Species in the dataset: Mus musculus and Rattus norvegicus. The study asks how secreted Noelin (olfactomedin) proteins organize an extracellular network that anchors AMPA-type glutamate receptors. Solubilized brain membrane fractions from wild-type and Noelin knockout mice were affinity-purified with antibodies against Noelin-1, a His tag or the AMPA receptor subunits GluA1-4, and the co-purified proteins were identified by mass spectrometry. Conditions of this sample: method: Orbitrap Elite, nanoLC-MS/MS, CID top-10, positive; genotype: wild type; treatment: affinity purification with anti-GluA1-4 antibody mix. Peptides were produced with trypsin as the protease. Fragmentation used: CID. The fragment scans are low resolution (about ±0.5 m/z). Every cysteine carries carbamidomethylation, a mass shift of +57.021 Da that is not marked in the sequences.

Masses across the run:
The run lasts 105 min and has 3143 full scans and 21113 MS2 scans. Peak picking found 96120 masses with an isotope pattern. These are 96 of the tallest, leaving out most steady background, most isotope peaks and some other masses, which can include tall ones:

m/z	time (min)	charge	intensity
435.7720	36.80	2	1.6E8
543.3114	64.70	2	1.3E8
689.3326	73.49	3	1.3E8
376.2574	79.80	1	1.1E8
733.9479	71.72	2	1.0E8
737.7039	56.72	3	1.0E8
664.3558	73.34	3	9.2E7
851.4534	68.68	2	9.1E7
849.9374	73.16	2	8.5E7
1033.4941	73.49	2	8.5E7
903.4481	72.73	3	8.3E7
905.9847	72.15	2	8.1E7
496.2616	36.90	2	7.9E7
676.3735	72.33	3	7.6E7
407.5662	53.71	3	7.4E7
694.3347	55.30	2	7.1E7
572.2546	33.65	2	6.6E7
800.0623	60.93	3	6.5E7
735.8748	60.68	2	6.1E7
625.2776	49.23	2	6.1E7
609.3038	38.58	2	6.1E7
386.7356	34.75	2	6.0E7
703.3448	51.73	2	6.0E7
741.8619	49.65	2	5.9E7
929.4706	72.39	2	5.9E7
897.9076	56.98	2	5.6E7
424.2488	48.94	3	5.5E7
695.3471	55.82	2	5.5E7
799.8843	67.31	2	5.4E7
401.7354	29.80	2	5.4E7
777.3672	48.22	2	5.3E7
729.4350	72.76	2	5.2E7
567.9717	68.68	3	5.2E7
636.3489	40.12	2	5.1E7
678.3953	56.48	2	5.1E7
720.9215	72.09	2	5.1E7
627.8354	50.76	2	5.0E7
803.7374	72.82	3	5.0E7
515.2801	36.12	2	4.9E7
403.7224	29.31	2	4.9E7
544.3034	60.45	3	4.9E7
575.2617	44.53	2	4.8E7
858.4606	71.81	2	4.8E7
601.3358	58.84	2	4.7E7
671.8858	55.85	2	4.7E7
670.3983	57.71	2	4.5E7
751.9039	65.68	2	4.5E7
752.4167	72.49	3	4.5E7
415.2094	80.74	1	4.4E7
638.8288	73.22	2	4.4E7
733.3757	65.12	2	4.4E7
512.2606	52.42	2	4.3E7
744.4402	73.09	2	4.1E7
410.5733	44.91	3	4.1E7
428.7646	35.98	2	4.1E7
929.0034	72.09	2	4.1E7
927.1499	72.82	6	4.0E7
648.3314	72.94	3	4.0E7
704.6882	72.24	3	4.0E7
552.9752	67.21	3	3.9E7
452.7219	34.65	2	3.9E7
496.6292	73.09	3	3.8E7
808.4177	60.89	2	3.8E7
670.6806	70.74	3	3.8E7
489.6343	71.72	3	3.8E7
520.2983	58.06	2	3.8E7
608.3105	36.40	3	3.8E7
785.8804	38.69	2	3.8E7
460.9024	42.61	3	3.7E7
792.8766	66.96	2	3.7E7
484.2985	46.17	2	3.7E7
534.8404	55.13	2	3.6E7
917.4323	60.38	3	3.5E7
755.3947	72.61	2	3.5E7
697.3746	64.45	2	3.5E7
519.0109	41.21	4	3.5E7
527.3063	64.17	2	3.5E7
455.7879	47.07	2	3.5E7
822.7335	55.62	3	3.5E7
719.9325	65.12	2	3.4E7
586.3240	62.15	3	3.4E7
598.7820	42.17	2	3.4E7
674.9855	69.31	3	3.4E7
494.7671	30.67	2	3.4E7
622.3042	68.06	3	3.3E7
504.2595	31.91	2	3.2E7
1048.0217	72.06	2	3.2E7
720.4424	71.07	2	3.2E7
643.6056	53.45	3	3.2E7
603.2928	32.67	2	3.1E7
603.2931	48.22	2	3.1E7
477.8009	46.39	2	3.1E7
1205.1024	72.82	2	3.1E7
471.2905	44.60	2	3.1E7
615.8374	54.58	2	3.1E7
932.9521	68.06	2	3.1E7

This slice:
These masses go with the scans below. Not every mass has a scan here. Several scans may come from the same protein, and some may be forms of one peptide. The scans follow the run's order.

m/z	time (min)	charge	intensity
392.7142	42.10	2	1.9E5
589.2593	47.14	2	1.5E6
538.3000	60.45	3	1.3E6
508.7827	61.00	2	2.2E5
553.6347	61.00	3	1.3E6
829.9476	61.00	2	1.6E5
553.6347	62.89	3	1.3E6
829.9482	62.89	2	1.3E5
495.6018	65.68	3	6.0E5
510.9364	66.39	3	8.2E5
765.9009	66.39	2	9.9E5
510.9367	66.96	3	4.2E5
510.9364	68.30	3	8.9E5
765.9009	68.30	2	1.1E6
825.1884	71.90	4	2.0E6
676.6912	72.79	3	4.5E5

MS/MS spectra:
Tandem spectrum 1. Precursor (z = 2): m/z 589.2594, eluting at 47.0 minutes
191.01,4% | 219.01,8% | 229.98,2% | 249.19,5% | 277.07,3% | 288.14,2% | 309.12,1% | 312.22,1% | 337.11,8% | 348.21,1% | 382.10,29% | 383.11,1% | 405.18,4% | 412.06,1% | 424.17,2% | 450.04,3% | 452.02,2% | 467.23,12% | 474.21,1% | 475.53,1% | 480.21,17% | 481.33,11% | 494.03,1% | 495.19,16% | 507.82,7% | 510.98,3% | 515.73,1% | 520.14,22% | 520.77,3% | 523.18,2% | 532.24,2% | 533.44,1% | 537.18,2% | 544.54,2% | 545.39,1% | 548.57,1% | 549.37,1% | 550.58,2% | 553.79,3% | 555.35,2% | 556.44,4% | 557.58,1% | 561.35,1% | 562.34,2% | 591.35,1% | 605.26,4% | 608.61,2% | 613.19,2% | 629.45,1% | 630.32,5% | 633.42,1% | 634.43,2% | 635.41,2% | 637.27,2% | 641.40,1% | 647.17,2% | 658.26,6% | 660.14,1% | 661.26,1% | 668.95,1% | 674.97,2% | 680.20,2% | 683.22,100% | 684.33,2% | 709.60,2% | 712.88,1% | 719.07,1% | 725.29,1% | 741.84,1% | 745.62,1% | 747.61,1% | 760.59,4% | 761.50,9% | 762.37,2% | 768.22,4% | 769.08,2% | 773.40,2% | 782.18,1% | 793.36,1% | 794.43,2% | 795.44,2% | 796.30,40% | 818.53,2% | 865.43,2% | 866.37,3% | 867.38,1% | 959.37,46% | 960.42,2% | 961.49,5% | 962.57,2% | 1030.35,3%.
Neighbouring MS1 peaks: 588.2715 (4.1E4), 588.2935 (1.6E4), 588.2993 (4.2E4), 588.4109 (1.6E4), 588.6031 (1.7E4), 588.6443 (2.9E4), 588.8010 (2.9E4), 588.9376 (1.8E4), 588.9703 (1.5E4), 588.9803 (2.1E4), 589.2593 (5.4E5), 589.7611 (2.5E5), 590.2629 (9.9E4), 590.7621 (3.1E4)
Peaks accounted for:
a2: 191.01
b2: 219.01
b3: 382.10
b3 13C: 383.11
y3: 405.18
a4: 467.23
y7 2+: 480.21
b4: 495.19
y4: 520.14
a5: 630.32
b5: 658.26
y5: 683.22
y5 13C: 684.33
b6: 773.40
y6: 796.30
y7: 959.37
y7 13C: 960.42
y8: 1030.35
Sequence: FAYLYDS(fo)DR
Assignment confidence: probable
Alternative assignments: none found
Source protein: Glutamate receptor 2 (Gria2, P23819)

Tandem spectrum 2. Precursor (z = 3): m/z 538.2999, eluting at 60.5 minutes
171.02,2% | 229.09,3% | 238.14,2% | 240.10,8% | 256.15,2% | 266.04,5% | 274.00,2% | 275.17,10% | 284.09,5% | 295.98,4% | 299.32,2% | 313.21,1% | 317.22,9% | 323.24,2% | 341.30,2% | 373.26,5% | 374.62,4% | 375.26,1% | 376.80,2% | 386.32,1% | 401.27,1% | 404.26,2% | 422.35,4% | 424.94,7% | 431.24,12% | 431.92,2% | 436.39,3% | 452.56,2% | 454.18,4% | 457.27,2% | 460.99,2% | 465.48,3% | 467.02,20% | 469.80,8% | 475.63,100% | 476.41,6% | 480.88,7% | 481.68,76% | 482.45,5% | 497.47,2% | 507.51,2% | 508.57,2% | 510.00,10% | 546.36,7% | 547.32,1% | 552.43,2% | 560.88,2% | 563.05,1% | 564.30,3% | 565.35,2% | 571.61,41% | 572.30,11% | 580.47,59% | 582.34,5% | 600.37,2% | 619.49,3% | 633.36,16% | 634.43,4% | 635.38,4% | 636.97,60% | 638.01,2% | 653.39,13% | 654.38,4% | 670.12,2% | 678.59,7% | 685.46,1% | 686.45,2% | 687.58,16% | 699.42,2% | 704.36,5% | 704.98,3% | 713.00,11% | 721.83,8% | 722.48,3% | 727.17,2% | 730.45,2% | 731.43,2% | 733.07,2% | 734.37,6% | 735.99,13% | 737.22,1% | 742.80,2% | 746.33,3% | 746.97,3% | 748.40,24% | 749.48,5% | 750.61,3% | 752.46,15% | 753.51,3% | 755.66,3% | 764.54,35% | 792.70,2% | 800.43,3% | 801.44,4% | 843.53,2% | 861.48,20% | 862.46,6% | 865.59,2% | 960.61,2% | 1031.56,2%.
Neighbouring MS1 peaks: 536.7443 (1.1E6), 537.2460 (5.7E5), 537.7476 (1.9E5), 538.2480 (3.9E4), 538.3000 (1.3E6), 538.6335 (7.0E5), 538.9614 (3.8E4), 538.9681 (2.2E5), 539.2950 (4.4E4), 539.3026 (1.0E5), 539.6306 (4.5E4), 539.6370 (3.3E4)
Peaks accounted for:
b3: 240.10
y2: 275.17
y6 2+: 317.22
b4: 341.30
y8 2+: 431.24
b5: 454.18
y9 2+: 480.88
y14 3+ or b10-H2O 2+: 481.68
y5: 546.36
y5 13C: 547.32
b6-H2O: 564.30
y11 2+: 580.47
b6: 582.34
y6: 633.36
y6 13C: 634.43
b7-H2O: 635.38
y12 2+: 636.97
b7: 653.39
b7 13C: 654.38
y13 2+: 687.58
y14-H2O 2+: 713.00
y7: 748.40
y7 13C: 749.48
b8: 752.46
b8 13C: 753.51
y8: 861.48
y8 13C: 862.46
y9: 960.61
y10: 1031.56
Sequence: GLS(-h2o)TLQAVLDSAAEKK
Assignment confidence: uncertain
Alternative assignments: GLST(-h2o)LQAVLDSAAEKK - outside chance
The fragments leave the site open.
Source protein: Glutamate receptor 2 (Gria2, P23819)

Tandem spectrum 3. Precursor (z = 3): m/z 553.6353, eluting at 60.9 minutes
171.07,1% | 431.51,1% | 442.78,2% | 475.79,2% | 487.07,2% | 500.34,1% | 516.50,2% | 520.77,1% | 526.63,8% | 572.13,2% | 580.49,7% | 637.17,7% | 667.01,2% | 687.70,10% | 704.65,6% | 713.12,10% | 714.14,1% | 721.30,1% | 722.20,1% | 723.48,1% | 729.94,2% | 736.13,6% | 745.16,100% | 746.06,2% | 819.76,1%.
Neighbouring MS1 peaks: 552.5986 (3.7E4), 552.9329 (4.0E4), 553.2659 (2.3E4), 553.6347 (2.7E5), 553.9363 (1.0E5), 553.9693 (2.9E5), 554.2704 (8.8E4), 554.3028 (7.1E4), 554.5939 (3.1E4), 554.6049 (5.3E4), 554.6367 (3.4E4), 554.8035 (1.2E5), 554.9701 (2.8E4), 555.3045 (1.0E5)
Peaks accounted for:
y11 2+: 580.49
y12 2+: 637.17
y13 2+: 687.70
y14-H2O 2+: 736.13
y14 2+: 745.16
Sequence: GLS(fo)TLQAVLDSAAEKK
Assignment confidence: outside chance
Alternative assignments: GLST(fo)LQAVLDSAAEKK - outside chance
The fragments leave the site open.
Source protein: Glutamate receptor 2 (Gria2, P23819), if the peptide is right

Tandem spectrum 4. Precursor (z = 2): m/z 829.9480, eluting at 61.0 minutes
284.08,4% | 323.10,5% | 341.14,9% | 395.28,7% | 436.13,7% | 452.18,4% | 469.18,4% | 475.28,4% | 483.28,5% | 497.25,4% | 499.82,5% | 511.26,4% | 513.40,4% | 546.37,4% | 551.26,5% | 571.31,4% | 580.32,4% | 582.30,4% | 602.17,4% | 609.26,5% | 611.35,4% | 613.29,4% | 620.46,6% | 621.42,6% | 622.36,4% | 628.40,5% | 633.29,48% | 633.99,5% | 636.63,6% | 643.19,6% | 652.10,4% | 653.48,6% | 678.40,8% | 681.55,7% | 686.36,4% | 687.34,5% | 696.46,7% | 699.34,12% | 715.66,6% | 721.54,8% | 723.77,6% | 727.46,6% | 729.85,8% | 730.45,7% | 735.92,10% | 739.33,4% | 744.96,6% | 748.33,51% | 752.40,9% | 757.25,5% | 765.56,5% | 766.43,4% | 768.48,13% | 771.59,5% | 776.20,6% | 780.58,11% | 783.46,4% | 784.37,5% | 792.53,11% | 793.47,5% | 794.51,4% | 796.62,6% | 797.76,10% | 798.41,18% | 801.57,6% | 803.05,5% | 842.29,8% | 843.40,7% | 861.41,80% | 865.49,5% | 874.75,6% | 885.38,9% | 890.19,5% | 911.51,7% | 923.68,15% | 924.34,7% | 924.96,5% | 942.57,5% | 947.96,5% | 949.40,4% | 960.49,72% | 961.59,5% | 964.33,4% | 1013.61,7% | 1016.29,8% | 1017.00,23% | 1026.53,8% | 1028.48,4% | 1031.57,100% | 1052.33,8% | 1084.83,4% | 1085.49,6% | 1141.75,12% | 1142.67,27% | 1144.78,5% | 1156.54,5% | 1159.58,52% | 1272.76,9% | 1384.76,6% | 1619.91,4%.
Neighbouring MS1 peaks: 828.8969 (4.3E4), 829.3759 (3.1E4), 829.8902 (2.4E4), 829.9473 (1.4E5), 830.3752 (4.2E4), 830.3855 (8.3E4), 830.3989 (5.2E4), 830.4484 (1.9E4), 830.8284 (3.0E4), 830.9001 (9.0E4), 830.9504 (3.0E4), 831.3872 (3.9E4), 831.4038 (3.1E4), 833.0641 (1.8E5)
Peaks accounted for:
y4: 475.28
y5: 546.37
y11 2+: 580.32
b6-NH3: 611.35
y6: 633.29
y13 2+: 687.34
b7: 699.34
y14-H2O 2+: 735.92
y7: 748.33
y15-H2O 2+: 792.53
b8: 798.41
y8: 861.41
b9: 911.51
y9-H2O: 942.57
y9: 960.49
y9 13C: 961.59
y10-H2O: 1013.61
b10: 1026.53
y10: 1031.57
a12: 1156.54
y11: 1159.58
y12: 1272.76
b14: 1384.76
Sequence: GLS(fo)TLQAVLDSAAEKK
Assignment confidence: favoured
Alternative assignments: GLST(fo)LQAVLDSAAEKK - outside chance
The fragments leave the site open.
Source protein: Glutamate receptor 2 (Gria2, P23819)

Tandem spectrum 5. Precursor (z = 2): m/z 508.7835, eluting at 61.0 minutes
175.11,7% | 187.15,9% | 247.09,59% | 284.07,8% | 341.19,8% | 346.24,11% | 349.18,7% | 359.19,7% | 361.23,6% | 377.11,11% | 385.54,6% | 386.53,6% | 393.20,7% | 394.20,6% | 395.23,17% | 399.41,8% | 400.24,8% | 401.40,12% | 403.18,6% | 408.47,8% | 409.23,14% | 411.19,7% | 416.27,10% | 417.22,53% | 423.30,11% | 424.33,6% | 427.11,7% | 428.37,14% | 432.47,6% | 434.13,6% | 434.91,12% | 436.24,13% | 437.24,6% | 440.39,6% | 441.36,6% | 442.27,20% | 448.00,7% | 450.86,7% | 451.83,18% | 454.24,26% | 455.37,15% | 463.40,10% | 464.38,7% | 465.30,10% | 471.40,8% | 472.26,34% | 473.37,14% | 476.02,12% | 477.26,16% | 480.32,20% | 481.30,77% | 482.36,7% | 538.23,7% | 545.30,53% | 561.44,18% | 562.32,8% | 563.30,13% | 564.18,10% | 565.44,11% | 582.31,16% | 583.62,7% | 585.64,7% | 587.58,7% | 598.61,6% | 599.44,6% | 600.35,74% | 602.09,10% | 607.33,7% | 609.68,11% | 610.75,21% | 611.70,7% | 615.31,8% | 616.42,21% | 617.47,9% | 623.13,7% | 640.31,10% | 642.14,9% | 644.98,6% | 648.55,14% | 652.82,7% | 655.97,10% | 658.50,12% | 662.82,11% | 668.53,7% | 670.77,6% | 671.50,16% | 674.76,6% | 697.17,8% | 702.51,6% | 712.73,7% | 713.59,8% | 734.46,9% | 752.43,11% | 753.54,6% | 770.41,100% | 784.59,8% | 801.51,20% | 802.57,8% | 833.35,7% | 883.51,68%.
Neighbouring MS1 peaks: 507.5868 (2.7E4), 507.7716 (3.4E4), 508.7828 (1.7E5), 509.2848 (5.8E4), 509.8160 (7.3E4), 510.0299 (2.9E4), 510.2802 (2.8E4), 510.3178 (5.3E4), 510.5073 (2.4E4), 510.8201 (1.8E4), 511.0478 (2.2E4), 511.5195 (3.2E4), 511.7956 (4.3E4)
Peaks accounted for:
y2: 247.09
b4-H2O: 341.19
y3: 346.24
b4: 359.19
y4: 417.22
b5-H2O: 454.24
b5: 472.26
b5 13C: 473.37
y5: 545.30
b6-H2O: 582.31
b6: 600.35
y6-H2O: 640.31
y6: 658.50
b7: 671.50
b8-H2O: 752.43
b8: 770.41
b9: 883.51
Sequence: GLSTLQAVLD
Assignment confidence: secure
Alternative assignments: none found
Source protein: Glutamate receptor 2 (Gria2, P23819)

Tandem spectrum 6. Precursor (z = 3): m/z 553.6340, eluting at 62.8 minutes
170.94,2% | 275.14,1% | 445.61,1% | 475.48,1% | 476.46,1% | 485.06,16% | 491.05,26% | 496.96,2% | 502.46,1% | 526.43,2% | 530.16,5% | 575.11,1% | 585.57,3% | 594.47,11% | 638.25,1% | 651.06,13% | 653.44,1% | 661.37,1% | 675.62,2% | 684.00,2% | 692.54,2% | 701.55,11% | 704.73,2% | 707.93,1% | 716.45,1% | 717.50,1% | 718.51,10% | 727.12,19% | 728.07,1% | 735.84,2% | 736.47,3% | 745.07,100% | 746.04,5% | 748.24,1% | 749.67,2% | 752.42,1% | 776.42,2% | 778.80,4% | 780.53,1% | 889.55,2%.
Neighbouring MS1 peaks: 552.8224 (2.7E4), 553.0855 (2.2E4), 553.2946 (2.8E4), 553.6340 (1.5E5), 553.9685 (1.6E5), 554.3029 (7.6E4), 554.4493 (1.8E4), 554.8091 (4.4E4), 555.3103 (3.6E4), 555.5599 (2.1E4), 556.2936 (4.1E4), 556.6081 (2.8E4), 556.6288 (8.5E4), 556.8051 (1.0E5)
Peaks accounted for:
b2: 170.94
b10-H2O 2+ or y14-H2O 3+: 491.05
y14 3+: 496.96
y10 2+: 530.16
y11-H2O 2+: 585.57
y11 2+: 594.47
y12 2+: 651.06
y13 2+: 701.55
y14 2+: 745.07
y7: 776.42
Sequence: GLSTLQAVLDS(fo)AAEKK
Assignment confidence: probable
Alternative assignments: none found
Source protein: Glutamate receptor 2 (Gria2, P23819)

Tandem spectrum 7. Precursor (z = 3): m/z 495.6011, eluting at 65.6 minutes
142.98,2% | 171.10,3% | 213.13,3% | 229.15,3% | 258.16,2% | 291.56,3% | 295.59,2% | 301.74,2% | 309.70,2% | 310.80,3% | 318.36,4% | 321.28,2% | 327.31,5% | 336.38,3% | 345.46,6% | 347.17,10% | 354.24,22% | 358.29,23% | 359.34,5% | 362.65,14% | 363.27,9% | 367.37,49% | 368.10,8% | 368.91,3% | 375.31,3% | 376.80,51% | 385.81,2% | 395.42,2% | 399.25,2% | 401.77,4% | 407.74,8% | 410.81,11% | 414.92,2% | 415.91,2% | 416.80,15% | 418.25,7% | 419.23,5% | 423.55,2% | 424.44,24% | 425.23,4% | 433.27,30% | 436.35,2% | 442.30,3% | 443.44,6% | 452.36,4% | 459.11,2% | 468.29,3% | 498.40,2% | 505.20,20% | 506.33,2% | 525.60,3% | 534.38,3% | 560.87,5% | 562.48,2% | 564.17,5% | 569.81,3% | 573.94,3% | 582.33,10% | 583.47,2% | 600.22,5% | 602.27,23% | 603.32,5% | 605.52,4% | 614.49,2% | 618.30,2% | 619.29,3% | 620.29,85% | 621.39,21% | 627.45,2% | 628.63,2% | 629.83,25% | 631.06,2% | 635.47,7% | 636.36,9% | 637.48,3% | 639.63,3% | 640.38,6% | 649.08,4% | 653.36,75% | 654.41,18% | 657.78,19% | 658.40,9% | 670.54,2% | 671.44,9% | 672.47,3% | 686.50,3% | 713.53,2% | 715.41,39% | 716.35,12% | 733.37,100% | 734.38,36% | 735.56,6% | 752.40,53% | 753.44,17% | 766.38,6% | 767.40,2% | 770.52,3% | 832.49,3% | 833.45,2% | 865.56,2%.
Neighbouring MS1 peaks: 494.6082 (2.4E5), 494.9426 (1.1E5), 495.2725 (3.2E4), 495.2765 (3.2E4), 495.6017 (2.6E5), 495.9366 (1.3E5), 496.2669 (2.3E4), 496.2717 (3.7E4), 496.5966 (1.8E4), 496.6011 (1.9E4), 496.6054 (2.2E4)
Peaks accounted for:
b2: 171.10
y3: 347.17
y7-H2O 2+: 358.29
y7 2+: 367.37
b8 2+: 376.80
y8-H2O 2+: 407.74
y8 2+: 416.80
y4: 418.25
b9-H2O 2+: 424.44
b9 2+: 433.27
y5: 505.20
y5 13C: 506.33
b6: 582.33
b6 13C: 583.47
y6-H2O: 602.27
y6: 620.29
y6 13C: 621.39
b7-NH3: 636.36
b7-NH3 13C: 637.48
b7: 653.36
b7 13C: 654.41
y13 2+: 657.78
y7: 733.37
y7 13C: 734.38
b8: 752.40
b8 13C: 753.44
y8: 832.49
y8 13C: 833.45
b9: 865.56
Sequence: GLST(-h2o)LQAVLDSAAEK
Assignment confidence: uncertain
Alternative assignments: GLS(-h2o)TLQAVLDSAAEK - outside chance
The fragments leave the site open.
Source protein: Glutamate receptor 2 (Gria2, P23819)

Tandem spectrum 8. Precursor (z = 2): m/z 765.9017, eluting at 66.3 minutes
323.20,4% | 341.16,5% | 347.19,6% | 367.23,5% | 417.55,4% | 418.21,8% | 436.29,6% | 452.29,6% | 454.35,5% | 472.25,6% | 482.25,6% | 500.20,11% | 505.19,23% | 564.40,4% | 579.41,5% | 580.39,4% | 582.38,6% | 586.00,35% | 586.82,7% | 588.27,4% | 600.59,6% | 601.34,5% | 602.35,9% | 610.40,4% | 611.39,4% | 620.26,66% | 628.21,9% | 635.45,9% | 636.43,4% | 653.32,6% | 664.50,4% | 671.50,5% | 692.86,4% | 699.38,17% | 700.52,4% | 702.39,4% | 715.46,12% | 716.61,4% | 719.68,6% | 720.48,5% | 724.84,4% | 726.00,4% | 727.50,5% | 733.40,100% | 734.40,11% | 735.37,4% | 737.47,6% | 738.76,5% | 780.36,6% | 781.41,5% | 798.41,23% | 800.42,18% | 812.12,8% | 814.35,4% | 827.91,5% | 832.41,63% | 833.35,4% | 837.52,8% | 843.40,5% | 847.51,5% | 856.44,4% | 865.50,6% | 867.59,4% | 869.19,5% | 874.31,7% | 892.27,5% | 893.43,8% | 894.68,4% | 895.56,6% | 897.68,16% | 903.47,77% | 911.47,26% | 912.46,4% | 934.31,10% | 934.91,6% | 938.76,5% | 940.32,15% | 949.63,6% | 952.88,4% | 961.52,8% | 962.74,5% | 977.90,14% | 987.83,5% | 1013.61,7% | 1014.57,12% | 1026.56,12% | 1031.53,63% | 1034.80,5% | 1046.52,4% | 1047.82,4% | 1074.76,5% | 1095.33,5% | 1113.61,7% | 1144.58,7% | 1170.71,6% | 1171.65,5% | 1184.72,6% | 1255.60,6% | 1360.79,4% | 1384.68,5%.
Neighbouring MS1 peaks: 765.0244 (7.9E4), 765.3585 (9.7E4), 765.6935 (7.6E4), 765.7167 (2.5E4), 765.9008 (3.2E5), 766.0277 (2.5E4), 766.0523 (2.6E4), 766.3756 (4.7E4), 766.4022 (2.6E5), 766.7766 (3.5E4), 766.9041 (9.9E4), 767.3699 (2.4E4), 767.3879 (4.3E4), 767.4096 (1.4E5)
Peaks accounted for:
y3: 347.19
y4: 418.21
a5: 472.25
b5-H2O: 482.25
b5: 500.20
y5: 505.19
y6-H2O: 602.35
y6: 620.26
b6: 628.21
b7: 699.38
b7 13C: 700.52
y7: 733.40
y7 13C: 734.40
b8-H2O: 780.36
b8: 798.41
y8-H2O: 814.35
y8: 832.41
y8 13C: 833.35
b9-H2O: 893.43
y9: 903.47
b9: 911.47
b9 13C: 912.46
y10-NH3: 1014.57
b10: 1026.56
y10: 1031.53
b11: 1113.61
y11: 1144.58
b12: 1184.72
b13: 1255.60
b14: 1384.68
Sequence: GLS(fo)TLQAVLDSAAEK
Assignment confidence: uncertain
Alternative assignments: GLST(fo)LQAVLDSAAEK - outside chance; (fo)-GLSTLQAVLDSAAEK - outside chance
The fragments leave the site open.
Source protein: Glutamate receptor 2 (Gria2, P23819)

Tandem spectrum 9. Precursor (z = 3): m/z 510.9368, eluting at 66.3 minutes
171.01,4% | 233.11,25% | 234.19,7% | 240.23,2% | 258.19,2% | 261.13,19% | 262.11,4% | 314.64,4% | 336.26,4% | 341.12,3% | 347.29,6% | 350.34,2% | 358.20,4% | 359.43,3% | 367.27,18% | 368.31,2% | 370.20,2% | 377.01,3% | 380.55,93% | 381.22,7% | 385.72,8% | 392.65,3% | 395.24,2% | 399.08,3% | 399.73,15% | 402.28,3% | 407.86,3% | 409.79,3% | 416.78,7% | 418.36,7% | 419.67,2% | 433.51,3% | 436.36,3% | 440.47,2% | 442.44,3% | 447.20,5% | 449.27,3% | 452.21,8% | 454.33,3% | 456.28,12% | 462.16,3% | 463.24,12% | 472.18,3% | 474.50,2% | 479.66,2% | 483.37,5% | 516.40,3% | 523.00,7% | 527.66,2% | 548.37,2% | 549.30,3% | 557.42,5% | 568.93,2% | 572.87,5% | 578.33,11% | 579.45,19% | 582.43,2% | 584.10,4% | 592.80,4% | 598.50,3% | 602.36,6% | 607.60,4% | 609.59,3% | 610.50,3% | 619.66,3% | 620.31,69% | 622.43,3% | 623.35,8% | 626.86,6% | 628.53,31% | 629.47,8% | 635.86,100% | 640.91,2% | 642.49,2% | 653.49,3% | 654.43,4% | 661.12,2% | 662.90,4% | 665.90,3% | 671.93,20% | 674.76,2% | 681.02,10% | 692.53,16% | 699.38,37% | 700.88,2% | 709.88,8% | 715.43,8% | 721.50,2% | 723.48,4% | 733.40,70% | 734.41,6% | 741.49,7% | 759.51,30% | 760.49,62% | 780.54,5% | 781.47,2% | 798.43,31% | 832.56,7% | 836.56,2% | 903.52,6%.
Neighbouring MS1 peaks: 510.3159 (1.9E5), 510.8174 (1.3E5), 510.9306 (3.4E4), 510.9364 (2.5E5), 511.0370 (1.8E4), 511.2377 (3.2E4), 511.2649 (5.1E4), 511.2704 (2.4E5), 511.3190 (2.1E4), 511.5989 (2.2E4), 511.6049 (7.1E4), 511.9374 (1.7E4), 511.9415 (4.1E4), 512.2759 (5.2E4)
Peaks accounted for:
y3: 347.29
y7 2+: 367.27
b8 2+: 399.73
b9 2+: 456.28
y6: 620.31
b13 2+: 628.53
y13-H2O 2+: 671.93
y13 2+: 681.02
b7: 699.38
y7: 733.40
y7 13C: 734.41
b8: 798.43
y8: 832.56
y9: 903.52
Sequence: GLS(fo)TLQAVLDSAAEK
Assignment confidence: favoured
Alternative assignments: (fo)-GLSTLQAVLDSAAEK - outside chance; GLST(fo)LQAVLDSAAEK - outside chance
The fragments leave the site open.
Source protein: Glutamate receptor 2 (Gria2, P23819)

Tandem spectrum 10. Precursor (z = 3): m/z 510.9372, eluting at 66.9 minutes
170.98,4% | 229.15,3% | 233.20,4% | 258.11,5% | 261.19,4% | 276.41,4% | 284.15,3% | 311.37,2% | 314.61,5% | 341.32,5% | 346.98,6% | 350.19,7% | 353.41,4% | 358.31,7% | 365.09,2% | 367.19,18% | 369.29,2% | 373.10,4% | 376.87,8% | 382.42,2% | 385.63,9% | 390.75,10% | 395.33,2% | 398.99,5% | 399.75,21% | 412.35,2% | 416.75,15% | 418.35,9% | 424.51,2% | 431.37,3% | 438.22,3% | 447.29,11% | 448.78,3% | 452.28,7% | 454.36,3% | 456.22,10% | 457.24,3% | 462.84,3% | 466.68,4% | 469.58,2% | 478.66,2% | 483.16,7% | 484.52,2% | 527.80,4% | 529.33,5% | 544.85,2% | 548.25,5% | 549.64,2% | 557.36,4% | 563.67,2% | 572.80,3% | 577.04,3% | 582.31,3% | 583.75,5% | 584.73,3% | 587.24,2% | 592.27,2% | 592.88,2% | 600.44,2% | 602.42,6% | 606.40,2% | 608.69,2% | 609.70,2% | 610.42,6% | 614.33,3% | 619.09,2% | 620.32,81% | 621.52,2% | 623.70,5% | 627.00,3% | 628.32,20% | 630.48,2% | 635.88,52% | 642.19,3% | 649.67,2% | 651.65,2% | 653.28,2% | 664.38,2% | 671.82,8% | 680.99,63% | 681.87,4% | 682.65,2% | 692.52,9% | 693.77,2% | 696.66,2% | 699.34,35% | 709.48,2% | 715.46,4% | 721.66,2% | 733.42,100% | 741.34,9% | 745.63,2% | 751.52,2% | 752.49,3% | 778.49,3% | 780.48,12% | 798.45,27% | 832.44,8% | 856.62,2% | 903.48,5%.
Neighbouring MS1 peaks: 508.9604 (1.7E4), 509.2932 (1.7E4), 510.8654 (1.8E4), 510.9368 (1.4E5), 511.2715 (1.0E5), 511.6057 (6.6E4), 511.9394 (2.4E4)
Peaks accounted for:
y7 2+: 367.19
b8-H2O 2+: 390.75
b8 2+: 399.75
y8 2+: 416.75
y4: 418.35
b9-H2O 2+: 447.29
y9 2+: 452.28
b9 2+: 456.22
y11 2+: 572.80
y6: 620.32
b6: 628.32
y13-H2O 2+: 671.82
y13 2+: 680.99
b7: 699.34
y7: 733.42
b8-H2O: 780.48
b8: 798.45
y8: 832.44
y9: 903.48
Sequence: GLS(fo)TLQAVLDSAAEK
Assignment confidence: favoured
Alternative assignments: GLST(fo)LQAVLDSAAEK - outside chance
The fragments leave the site open.
Source protein: Glutamate receptor 2 (Gria2, P23819)

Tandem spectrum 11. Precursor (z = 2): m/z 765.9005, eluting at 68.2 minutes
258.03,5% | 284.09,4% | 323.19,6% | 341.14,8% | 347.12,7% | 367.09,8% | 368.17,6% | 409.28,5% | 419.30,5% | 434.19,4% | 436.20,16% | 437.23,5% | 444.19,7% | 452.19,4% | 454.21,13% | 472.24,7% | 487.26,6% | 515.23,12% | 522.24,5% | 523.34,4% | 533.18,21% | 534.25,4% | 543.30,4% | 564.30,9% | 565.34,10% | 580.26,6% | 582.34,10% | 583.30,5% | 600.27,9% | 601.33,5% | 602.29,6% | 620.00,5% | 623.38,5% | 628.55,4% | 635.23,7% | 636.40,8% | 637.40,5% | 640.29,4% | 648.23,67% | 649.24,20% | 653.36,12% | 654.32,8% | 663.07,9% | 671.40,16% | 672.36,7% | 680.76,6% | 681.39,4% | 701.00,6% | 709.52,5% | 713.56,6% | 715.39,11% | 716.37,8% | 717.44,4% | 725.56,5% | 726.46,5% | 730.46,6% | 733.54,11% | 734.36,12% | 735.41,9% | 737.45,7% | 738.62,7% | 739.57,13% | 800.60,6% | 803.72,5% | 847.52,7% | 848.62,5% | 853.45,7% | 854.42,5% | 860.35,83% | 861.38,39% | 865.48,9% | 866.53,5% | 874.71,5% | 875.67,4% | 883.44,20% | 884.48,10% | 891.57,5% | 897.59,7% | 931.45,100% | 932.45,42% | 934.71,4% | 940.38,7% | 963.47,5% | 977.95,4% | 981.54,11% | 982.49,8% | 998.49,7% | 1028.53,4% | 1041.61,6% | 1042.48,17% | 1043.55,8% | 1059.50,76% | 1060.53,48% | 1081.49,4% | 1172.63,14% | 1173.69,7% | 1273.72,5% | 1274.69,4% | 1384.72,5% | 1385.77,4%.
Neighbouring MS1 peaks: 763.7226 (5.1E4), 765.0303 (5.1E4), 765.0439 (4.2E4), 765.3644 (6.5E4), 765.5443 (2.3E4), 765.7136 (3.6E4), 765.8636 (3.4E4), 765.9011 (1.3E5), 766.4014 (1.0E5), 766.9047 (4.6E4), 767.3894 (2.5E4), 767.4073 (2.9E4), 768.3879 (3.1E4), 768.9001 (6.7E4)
Compared with scan 5, the neutral mass is about 514.23 Da heavier. Recurring here: that scan's b5, b6, b7 and b9. Shifted by that mass: scan 5's y3 to 860.35 (y8 here), y4 to 931.45 (y9 here), y5 to 1059.50 (y10 here), y6 to 1172.63 (y11 here).
Peaks accounted for:
b4-H2O: 341.14
y3: 347.12
a5: 444.19
b5-H2O: 454.21
b5: 472.24
y5-H2O: 515.23
y5: 533.18
y5 13C: 534.25
b6-H2O: 582.34
b6: 600.27
b6 13C: 601.33
y6: 648.23
y6 13C: 649.24
b7-H2O: 653.36
b7: 671.40
b7 13C: 672.36
y8: 860.35
y8 13C: 861.38
b9-H2O: 865.48
b9: 883.44
b9 13C: 884.48
y9: 931.45
y9 13C: 932.45
b10-NH3: 981.54
b10-NH3 13C: 982.49
b10: 998.49
y10-NH3: 1042.48
y10-NH3 13C: 1043.55
y10: 1059.50
y10 13C: 1060.53
y11: 1172.63
y11 13C: 1173.69
y12: 1273.72
y12 13C: 1274.69
b14: 1384.72
b14 13C: 1385.77
Sequence: GLSTLQAVLDS(fo)AAEK
Assignment confidence: probable
Alternative assignments: none found
Source protein: Glutamate receptor 2 (Gria2, P23819)

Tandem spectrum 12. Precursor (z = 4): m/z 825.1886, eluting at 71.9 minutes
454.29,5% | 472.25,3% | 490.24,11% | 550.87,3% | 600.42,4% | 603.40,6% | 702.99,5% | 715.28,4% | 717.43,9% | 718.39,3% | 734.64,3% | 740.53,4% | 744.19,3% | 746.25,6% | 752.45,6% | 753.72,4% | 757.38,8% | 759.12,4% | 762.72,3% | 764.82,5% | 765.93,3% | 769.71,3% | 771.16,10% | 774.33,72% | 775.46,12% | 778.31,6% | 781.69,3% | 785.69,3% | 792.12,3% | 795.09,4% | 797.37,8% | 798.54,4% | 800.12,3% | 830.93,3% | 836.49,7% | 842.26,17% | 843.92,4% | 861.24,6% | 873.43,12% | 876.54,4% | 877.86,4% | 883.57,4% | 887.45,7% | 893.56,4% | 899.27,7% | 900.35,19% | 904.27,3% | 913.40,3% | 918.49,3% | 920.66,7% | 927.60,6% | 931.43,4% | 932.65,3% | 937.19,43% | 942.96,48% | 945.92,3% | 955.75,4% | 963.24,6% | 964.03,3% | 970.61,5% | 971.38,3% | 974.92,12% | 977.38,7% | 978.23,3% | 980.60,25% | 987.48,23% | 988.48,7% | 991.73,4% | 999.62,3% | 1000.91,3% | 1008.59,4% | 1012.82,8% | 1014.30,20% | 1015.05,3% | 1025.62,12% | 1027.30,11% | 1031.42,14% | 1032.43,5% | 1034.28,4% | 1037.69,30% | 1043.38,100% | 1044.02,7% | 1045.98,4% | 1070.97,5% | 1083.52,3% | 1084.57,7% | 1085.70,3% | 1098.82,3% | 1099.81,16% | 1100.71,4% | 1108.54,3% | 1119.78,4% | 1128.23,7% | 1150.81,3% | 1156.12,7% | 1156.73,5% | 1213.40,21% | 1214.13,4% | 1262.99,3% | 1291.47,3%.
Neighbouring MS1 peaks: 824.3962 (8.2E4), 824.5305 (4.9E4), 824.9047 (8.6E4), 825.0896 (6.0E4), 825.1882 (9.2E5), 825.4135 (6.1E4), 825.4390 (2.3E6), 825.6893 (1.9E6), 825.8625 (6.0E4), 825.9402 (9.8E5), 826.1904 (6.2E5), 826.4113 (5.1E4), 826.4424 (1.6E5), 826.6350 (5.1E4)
Peaks accounted for:
b5-H2O: 454.29
y4: 490.24
b6: 600.42
y5: 603.40
y6: 717.43
y6 13C: 718.39
b8-H2O: 752.45
y7-NH3: 757.38
b22 3+: 771.16
y7: 774.33
y7 13C: 775.46
b24 3+: 842.26
y8: 873.43
b9: 883.57
y25 3+ or b17 2+: 900.35
b27 3+: 937.19
y26 3+: 942.96
b10-H2O or y27 3+: 980.60
y9: 987.48
y9 13C: 988.48
y28 3+: 1014.30
y29 3+: 1043.38
b21 2+: 1099.81
b23 2+: 1213.40
Sequence: GLSTLQAVLDSAAEKKWQVTAINVGNINNDK
Assignment confidence: secure
Alternative assignments: none found
Source protein: Glutamate receptor 2 (Gria2, P23819)

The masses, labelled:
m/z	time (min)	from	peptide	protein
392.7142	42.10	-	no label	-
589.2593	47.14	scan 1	FAYLYDS(fo)DR	Gria2
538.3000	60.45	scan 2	GLS(-h2o)TLQAVLDSAAEKK (site uncertain)	Gria2
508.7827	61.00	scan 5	GLSTLQAVLD	Gria2
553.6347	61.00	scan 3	GLS(fo)TLQAVLDSAAEKK (only a guess)	Gria2, if the peptide is right
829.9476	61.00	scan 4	GLS(fo)TLQAVLDSAAEKK (site uncertain)	Gria2
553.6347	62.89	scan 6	GLSTLQAVLDS(fo)AAEKK	Gria2
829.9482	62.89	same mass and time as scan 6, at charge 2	GLSTLQAVLDS(fo)AAEKK	Gria2
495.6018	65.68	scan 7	GLST(-h2o)LQAVLDSAAEK (site uncertain)	Gria2
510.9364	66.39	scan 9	GLS(fo)TLQAVLDSAAEK (site uncertain)	Gria2
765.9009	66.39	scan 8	GLS(fo)TLQAVLDSAAEK (site uncertain)	Gria2
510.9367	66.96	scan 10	GLS(fo)TLQAVLDSAAEK (site uncertain)	Gria2
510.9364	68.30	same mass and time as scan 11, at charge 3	GLSTLQAVLDS(fo)AAEK	Gria2
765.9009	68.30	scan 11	GLSTLQAVLDS(fo)AAEK	Gria2
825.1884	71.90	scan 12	GLSTLQAVLDSAAEKKWQVTAINVGNINNDK	Gria2
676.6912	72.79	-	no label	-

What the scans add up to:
- Scans 1, 2, 4, 5, 6, 7, 8, 9, 10, 11 and 12: 5 peptides of Glutamate receptor 2 (Gria2, P23819). These scans cover residues 148-187 of its 883 residues. Scan 3 may belong here too.